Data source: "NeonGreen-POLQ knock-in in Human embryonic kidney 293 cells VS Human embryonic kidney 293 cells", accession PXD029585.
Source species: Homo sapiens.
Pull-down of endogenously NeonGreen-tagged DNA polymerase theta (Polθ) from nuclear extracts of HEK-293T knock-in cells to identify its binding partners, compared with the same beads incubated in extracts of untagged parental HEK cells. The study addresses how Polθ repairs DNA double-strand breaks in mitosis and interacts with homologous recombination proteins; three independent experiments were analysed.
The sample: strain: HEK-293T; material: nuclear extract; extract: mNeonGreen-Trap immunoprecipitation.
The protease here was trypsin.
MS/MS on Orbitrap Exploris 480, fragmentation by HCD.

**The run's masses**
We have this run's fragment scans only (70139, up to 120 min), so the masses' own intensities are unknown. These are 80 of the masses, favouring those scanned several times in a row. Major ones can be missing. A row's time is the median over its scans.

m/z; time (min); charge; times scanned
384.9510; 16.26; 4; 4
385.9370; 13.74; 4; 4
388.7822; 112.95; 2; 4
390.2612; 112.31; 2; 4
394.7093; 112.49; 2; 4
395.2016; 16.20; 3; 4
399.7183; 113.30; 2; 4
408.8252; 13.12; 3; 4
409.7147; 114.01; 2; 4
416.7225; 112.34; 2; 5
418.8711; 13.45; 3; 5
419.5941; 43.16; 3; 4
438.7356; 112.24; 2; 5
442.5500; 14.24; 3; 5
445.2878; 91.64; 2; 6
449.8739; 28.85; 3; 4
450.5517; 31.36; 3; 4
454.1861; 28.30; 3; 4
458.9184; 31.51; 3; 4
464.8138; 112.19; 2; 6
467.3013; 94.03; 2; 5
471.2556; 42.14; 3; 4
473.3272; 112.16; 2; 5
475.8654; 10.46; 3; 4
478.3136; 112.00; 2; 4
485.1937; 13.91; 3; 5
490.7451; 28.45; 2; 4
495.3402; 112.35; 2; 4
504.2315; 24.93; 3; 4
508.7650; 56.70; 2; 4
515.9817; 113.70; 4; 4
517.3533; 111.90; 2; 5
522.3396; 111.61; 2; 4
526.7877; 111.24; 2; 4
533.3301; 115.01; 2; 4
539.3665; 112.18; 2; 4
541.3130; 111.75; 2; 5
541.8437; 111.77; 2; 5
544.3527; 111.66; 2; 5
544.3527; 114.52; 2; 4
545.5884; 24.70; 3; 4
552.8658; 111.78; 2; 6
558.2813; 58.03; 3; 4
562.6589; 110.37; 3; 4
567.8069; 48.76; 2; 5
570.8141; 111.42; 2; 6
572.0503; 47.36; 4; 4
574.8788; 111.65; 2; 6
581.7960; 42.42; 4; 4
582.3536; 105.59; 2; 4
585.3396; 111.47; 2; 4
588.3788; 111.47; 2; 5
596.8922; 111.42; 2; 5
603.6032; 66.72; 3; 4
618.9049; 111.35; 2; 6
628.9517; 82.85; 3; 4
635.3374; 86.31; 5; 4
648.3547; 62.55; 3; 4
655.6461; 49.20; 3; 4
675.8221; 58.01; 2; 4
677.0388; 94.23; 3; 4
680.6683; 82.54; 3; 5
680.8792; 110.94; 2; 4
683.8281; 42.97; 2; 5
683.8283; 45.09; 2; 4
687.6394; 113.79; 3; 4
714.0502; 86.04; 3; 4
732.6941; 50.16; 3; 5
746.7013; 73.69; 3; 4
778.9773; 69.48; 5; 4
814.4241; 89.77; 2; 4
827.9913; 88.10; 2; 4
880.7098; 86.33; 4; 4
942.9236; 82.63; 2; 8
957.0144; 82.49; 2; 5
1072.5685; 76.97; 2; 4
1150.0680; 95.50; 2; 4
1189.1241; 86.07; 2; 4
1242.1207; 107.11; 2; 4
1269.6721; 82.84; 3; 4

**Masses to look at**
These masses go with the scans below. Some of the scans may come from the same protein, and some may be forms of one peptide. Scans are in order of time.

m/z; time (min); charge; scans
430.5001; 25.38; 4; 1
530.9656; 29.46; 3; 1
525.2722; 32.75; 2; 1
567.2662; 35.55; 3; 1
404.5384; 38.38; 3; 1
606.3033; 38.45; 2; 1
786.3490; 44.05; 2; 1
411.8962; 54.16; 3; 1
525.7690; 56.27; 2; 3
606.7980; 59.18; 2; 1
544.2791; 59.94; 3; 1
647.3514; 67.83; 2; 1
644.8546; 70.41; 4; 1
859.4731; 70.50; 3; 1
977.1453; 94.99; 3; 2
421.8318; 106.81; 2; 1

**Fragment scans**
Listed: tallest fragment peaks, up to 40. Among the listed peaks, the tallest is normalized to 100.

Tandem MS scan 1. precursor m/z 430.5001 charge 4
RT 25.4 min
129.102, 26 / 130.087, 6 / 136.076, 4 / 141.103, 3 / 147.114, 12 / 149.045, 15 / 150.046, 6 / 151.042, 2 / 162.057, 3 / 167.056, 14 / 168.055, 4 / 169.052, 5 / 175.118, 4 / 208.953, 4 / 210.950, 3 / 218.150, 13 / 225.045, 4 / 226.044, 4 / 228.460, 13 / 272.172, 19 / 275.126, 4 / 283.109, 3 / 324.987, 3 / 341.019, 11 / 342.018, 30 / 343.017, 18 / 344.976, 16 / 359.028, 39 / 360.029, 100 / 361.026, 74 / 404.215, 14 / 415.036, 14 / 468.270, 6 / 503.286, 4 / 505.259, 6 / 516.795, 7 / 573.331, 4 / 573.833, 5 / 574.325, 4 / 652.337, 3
Putative peptide: KIVKEAHEPLAVADAK
Certainty: good
Annotated peaks: 129.10 y1-H2O | 130.09 y1-NH3 | 147.11 y1 | 218.15 y2 | 404.22 y4 | 468.27 b8++ | 503.29 y5 | 516.80 b9++ | 573.33 b10++ | 573.83 b10++ M+1 | 574.33 y6

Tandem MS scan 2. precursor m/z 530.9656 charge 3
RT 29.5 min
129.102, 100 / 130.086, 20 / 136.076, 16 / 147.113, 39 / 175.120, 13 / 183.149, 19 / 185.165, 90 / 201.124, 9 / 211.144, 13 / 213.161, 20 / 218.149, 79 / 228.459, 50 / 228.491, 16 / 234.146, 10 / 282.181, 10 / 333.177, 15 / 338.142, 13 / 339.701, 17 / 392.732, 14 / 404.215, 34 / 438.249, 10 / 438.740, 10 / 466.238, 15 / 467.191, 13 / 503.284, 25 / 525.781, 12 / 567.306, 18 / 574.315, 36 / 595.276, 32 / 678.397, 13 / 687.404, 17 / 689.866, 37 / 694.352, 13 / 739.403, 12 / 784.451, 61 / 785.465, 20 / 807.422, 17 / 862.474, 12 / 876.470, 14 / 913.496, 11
Relative to scan 1, this peptide measures about 128.10 Da lighter. Shared peaks include that scan's y1, y2, y4, y5 and y6.
Putative peptide: IVKEAHEPLAVADAK
Certainty: firm
Annotated peaks: 129.10 y1-H2O | 130.09 y1-NH3 | 147.11 y1 | 183.15 int(PL-CO) | 185.17 a2 | 201.12 y2-NH3 | 211.14 int(PL) | 213.16 b2 | 218.15 y2 | 282.18 int(PLA) | 333.18 y3 | 339.70 b6++ | 392.73 y8++ | 404.22 y4 | 466.24 int(KEAH) | 467.19 int(EAHE) | 503.28 y5 | 525.78 y10++ | 574.32 y6 | 678.40 b6 | 687.40 y7 | 689.87 y13++ | 739.40 y14++ | 784.45 y8 | 807.42 b7 | 913.50 y9

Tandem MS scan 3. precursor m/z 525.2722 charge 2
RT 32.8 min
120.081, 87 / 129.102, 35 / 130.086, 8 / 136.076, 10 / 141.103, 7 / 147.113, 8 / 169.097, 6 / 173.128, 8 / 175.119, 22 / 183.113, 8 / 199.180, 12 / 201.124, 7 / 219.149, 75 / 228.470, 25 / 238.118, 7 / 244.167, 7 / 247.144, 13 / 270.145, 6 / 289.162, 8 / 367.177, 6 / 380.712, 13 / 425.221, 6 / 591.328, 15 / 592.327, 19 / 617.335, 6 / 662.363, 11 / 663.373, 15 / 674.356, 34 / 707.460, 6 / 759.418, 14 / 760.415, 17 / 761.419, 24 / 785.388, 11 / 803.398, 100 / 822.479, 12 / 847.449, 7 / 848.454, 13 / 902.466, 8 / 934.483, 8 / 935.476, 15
Putative peptide: FVEGTNINR
Certainty: firm
Annotated peaks: 120.08 imm(F) | 175.12 y1 | 219.15 a2 | 247.14 b2 | 289.16 y2 | 617.34 y5 | 674.36 y6 | 785.39 y7-H2O | 803.40 y7 | 902.47 y8

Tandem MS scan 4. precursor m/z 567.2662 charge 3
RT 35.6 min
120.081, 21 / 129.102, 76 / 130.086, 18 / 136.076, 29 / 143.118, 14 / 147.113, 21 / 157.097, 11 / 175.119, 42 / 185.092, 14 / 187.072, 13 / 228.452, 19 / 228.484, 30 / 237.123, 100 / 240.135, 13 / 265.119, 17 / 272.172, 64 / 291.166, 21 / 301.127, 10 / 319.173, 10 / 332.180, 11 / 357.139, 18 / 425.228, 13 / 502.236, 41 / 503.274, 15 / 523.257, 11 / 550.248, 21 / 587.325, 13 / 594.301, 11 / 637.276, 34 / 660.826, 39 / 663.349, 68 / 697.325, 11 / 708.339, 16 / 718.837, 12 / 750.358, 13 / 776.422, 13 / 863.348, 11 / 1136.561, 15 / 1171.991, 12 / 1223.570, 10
Putative peptide: TYDPSGDSTLPTCSKK
Certainty: good
Annotated peaks: 129.10 y1-H2O | 130.09 y1-NH3 | 136.08 imm(Y) | 147.11 y1 | 237.12 a2 | 265.12 b2 | 332.18 y6++ | 357.14 int(DPSG) | 660.83 y13++ | 663.35 y6 | 776.42 y7 | 1136.56 y11 | 1223.57 y12

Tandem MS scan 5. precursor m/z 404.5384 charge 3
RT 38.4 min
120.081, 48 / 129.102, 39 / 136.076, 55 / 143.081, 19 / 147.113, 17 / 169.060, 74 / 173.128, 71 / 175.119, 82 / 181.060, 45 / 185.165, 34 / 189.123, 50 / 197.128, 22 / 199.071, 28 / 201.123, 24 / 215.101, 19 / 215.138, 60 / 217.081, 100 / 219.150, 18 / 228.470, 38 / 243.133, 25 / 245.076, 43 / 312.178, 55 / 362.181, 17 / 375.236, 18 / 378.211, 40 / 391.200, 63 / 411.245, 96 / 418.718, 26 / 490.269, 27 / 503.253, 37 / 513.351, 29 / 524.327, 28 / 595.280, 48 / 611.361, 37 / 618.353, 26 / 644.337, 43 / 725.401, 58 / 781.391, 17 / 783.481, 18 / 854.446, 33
Putative peptide: DEIENSIVHR
Certainty: firm
Annotated peaks: 175.12 y1 | 217.08 a2 | 245.08 b2 | 312.18 y2 | 411.25 y3 | 418.72 y7-H2O++ | 524.33 y4 | 611.36 y5 | 725.40 y6 | 854.45 y7

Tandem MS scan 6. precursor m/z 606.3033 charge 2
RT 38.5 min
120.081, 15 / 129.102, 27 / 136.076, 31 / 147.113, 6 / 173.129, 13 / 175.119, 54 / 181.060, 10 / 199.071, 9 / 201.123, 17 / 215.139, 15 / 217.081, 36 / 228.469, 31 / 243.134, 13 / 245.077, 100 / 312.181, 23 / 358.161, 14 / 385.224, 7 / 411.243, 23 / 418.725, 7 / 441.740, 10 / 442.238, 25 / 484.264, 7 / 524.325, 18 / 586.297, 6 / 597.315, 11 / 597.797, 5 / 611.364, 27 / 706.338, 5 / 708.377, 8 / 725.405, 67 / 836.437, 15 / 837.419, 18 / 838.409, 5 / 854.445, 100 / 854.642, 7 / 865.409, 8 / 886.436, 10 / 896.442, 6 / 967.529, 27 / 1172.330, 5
The same neutral mass as scan 5, in a different charge state and at about the same time. The peaks in common include that scan's b2, y1, y2, y3, y4, y5, y6 and y7.
Putative peptide: DEIENSIVHR
Certainty: firm
Annotated peaks: 173.13 int(SI-CO) | 175.12 y1 | 201.12 int(SI) | 215.14 int(EI-CO) | 217.08 a2 | 243.13 int(EI) | 245.08 b2 | 312.18 y2 | 358.16 b3 | 411.24 y3 | 418.73 y7-H2O++ | 484.26 y8++ | 524.33 y4 | 597.80 precursor-NH3++ | 611.36 y5 | 708.38 y6-NH3 | 725.41 y6 | 836.44 y7-H2O | 837.42 y7-NH3 | 854.45 y7 | 967.53 y8

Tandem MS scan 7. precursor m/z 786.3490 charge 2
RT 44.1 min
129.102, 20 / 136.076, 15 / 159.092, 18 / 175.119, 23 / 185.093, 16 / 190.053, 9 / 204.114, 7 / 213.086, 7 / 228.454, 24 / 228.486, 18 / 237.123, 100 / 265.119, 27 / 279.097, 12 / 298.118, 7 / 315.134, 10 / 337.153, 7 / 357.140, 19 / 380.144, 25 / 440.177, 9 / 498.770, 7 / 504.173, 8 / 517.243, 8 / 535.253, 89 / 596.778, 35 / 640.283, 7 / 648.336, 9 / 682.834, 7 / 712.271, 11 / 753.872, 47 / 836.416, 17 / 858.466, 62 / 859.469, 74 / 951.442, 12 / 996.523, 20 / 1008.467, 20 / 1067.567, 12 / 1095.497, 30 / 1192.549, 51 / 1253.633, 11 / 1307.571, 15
Against scan 4, the neutral mass is about 128.09 Da lighter. Recurring here: scan 4's b2. Shifted by that mass, divided by the ion's charge: that scan's y6 to 535.25 (y5 here), y7 to 648.34 (y6 here), y11 to 1008.47 (y10 here), y12 to 1095.50 (y11 here), y13++ to 596.78 (y12++ here).
Putative peptide: TYDPSGDSTLPTCSK
Certainty: firm
Annotated peaks: 129.10 y1-H2O | 136.08 imm(Y) | 185.09 int(PS) | 213.09 int(DP) | 237.12 a2 | 265.12 b2 | 279.10 int(YD) | 337.15 y3 | 357.14 int(DPSG) | 380.14 b3 | 517.24 y5-H2O | 535.25 y5 | 596.78 y12++ | 648.34 y6 | 836.42 y8 | 951.44 y9 | 1008.47 y10 | 1095.50 y11 | 1192.55 y12 | 1307.57 y13

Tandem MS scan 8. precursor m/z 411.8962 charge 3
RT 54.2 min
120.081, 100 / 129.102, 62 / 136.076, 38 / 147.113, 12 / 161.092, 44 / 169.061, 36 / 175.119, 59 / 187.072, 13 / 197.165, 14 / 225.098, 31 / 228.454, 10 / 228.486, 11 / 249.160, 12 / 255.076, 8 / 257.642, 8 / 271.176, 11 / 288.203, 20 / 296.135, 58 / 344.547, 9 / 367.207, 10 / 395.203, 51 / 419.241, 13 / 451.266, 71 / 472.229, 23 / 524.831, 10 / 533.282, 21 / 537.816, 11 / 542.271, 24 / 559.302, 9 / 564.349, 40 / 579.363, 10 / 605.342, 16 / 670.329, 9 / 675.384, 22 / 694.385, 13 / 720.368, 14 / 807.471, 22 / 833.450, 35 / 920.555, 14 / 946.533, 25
Putative peptide: SHAVFQIYLR
Certainty: firm
Annotated peaks: 120.08 imm(F) | 136.08 imm(Y) | 175.12 y1 | 225.10 b2 | 271.18 y2-NH3 | 288.20 y2 | 296.14 b3 | 367.21 a4 | 395.20 b4 | 451.27 y3 | 542.27 b5 | 564.35 y4 | 670.33 b6 | 675.38 y5-NH3

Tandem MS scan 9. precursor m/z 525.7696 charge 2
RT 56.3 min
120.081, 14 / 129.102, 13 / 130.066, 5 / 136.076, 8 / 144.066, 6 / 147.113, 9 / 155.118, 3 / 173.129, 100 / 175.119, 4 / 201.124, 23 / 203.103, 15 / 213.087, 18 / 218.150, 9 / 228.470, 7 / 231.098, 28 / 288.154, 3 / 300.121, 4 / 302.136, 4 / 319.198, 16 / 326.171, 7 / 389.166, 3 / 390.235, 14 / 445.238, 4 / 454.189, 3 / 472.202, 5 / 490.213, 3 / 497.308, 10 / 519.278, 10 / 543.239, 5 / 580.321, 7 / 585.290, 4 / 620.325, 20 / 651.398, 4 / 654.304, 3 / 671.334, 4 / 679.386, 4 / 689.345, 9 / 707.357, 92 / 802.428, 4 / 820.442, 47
Putative peptide: TEISEKESK
Certainty: good
Annotated peaks: 129.10 y1-H2O | 147.11 y1 | 173.13 int(IS-CO) | 201.12 int(IS) | 203.10 a2 | 213.09 b2-H2O | 231.10 b2 | 326.17 b3-H2O | 620.33 y5 | 689.35 y6-H2O | 707.36 y6 | 802.43 y7-H2O | 820.44 y7

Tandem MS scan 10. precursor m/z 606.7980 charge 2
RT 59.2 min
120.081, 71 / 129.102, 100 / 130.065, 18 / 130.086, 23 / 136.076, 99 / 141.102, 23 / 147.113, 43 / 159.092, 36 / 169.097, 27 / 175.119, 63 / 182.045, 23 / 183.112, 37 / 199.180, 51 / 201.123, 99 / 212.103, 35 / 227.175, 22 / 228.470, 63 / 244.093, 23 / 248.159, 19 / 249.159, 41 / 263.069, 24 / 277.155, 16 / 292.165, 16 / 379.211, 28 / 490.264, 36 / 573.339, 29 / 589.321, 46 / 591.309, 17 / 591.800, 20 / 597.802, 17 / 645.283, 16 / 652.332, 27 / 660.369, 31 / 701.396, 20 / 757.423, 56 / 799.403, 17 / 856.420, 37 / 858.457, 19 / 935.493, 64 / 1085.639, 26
Putative peptide: QDLGFFQETK
Certainty: firm
Annotated peaks: 120.08 imm(F) | 129.10 y1-H2O | 130.09 y1-NH3 | 147.11 y1 | 244.09 b2 | 248.16 y2 | 597.80 precursor-H2O++ | 652.33 y5 | 799.40 y6 | 856.42 y7

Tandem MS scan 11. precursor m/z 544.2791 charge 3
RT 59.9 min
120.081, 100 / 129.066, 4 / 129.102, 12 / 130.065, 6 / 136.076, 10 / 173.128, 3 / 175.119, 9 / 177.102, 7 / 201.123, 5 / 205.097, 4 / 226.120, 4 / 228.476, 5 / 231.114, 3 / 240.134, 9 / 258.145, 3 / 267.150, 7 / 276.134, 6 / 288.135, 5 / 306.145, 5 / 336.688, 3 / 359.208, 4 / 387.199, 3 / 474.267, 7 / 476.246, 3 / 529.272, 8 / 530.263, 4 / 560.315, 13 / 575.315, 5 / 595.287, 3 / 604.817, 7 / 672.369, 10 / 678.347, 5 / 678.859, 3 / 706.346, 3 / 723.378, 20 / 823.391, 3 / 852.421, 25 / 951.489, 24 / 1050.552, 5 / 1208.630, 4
Putative peptide: AGFFGTVVEYGAERK
Certainty: firm
Annotated peaks: 120.08 imm(F) | 129.07 b2 | 129.10 y1-H2O | 136.08 imm(Y) | 173.13 int(TV-CO) | 177.10 int(GF-CO) | 201.12 int(TV) | 205.10 int(GF) | 240.13 int(GTV-H2O) | 258.15 int(GTV) | 276.13 b3 | 288.14 int(FGT-H2O) | 306.15 int(FGT) | 476.25 y8++ | 560.32 y5 | 604.82 y11++ | 678.35 y12++ | 706.35 y6-NH3 | 723.38 y6 | 852.42 y7 | 951.49 y8 | 1050.55 y9 | 1208.63 y11

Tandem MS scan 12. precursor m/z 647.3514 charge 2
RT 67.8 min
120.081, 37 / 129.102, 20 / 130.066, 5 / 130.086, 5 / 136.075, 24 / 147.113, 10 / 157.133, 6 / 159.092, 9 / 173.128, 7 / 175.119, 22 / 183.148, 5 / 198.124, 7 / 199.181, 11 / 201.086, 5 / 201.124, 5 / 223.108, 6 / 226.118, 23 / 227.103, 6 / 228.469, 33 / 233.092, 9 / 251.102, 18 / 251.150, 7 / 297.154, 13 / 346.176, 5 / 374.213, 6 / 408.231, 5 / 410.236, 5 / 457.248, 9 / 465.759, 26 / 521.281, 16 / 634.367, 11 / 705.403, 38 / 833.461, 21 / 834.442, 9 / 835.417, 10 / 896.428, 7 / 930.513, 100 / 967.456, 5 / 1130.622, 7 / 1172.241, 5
Putative peptide: YSIPQAIFAQR
Certainty: firm
Annotated peaks: 120.08 imm(F) | 136.08 imm(Y) | 173.13 int(SI-CO) | 175.12 y1 | 198.12 int(PQ-CO) | 201.12 int(SI) | 223.11 a2 | 226.12 int(PQ) | 233.09 b2-H2O | 251.10 b2 | 297.15 int(PQA) | 346.18 b3-H2O | 374.21 y3 | 410.24 int(IPQA) | 457.25 y8-NH3++ | 465.76 y8++ | 521.28 y4 | 634.37 y5 | 705.40 y6 | 833.46 y7 | 930.51 y8 | 1130.62 y10

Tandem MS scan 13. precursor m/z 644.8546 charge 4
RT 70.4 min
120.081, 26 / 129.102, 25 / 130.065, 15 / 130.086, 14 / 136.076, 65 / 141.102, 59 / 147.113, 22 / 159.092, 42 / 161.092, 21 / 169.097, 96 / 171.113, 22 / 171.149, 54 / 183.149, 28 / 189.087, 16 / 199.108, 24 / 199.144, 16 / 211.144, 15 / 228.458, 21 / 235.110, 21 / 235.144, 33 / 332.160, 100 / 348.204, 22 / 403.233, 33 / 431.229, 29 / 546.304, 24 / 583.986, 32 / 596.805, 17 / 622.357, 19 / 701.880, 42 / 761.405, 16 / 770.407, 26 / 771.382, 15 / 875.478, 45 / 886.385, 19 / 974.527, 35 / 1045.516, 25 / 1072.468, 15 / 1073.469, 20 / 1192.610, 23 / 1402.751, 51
Putative peptide: VVPAYVPTPIHPIFGGATHSAFGLK
Certainty: good
Annotated peaks: 120.08 imm(F) | 129.10 y1-H2O | 130.09 y1-NH3 | 136.08 imm(Y) | 141.10 int(PA-CO) | 147.11 y1 | 169.10 int(PA) | 171.11 int(GL) | 171.15 a2 | 183.15 int(PI-CO) | 199.11 int(PT) | 199.14 b2 | 211.14 int(PI) | 235.11 int(AY) | 332.16 int(PAY) | 348.20 int(PIH) | 431.23 int(VPAY) | 546.30 int(PTPIH) | 583.99 y17+++ | 596.81 y12++ | 622.36 y6 | 701.88 y14++ | 761.41 y15-H2O++ | 770.41 y15++ | 875.48 y17++ | 974.53 y19++ | 1192.61 y12 | 1402.75 y14

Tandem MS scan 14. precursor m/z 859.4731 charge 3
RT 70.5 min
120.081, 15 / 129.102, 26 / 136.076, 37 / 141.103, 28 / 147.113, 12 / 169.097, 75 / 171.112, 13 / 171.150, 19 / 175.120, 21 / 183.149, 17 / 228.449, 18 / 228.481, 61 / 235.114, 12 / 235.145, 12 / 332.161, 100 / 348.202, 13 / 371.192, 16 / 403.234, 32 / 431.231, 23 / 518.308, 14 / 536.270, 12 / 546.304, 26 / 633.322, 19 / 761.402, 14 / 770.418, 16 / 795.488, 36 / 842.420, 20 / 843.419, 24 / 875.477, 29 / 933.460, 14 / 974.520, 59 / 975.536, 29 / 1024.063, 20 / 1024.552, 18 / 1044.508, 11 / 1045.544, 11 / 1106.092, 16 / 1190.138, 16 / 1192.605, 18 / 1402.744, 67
Same neutral mass as scan 13, at another charge and at about the same time. Recurring here: scan 13's y1, y12, y14, y15++, y17++ and y19++.
Putative peptide: VVPAYVPTPIHPIFGGATHSAFGLK
Certainty: good
Annotated peaks: 120.08 imm(F) | 129.10 y1-H2O | 136.08 imm(Y) | 147.11 y1 | 171.15 a2 | 332.16 int(PAY) | 348.20 int(PIH) | 431.23 int(VPAY) | 546.30 int(PTPIH) | 761.40 y15-H2O++ | 770.42 y15++ | 875.48 y17++ | 974.52 y19++ | 1024.06 y20++ | 1045.54 y11 | 1192.61 y12 | 1402.74 y14

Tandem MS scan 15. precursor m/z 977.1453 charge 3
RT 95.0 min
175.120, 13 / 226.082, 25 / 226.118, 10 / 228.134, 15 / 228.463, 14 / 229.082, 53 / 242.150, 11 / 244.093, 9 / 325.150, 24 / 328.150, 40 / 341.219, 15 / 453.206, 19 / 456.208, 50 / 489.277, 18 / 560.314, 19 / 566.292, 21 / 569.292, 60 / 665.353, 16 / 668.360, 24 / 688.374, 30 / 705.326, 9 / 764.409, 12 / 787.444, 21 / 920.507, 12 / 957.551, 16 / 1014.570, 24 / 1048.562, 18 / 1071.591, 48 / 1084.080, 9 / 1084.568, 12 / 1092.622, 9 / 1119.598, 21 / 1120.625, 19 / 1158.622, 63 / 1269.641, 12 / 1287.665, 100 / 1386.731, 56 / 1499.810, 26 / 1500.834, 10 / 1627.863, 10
Putative peptide: ASM[Oxidation]DVENPDYSEEILKGELAWIIYK
Certainty: tentative
Annotated peaks: 456.21 b5-CH4SO | 1084.08 y18++ | 1092.62 y9

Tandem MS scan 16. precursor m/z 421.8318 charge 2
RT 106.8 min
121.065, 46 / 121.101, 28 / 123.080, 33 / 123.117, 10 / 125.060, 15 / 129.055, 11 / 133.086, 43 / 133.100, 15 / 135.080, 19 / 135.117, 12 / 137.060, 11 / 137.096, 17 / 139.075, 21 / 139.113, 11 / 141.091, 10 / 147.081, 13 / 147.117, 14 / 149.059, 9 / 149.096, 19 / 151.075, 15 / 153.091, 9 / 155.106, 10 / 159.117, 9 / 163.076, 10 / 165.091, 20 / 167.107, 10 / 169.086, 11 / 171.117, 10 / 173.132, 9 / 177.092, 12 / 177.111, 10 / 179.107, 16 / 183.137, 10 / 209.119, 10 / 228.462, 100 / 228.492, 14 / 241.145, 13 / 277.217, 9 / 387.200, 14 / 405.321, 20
Putative peptide: no reliable match

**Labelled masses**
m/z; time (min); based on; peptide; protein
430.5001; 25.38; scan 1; KIVKEAHEPLAVADAK; NOP58
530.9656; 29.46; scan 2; IVKEAHEPLAVADAK; NOP58
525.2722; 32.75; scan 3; FVEGTNINR; KIF18A
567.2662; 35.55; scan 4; TYDPSGDSTLPTCSKK; NOP58
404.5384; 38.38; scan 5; DEIENSIVHR; UTP6
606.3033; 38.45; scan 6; DEIENSIVHR; UTP6
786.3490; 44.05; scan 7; TYDPSGDSTLPTCSK; NOP58
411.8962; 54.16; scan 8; SHAVFQIYLR; KIF18A
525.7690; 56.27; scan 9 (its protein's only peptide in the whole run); TEISEKESK; TRDN (rests on one peptide)
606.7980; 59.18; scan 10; QDLGFFQETK; TAP2
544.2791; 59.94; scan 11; AGFFGTVVEYGAERK; DNAJC11
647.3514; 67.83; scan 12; YSIPQAIFAQR; ONECUT2 (or a close relative)
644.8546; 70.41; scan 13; VVPAYVPTPIHPIFGGATHSAFGLK; POM121
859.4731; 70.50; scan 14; VVPAYVPTPIHPIFGGATHSAFGLK; POM121
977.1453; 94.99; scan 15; ASM[Oxidation]DVENPDYSEEILKGELAWIIYK (uncertain); UTP6, if the peptide is right
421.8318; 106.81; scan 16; unassigned; -

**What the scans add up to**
- Scans 1, 2, 4 and 7: 4 peptides of Nucleolar protein 58 (NOP58, Q9Y2X3). These scans cover residues 78-93 and 427-442 of its 529 residues.
- Scans 3 and 8: 2 peptides of Kinesin-like protein KIF18A (KIF18A, Q8NI77). These scans cover residues 228-237 and 275-283 of its 898 residues.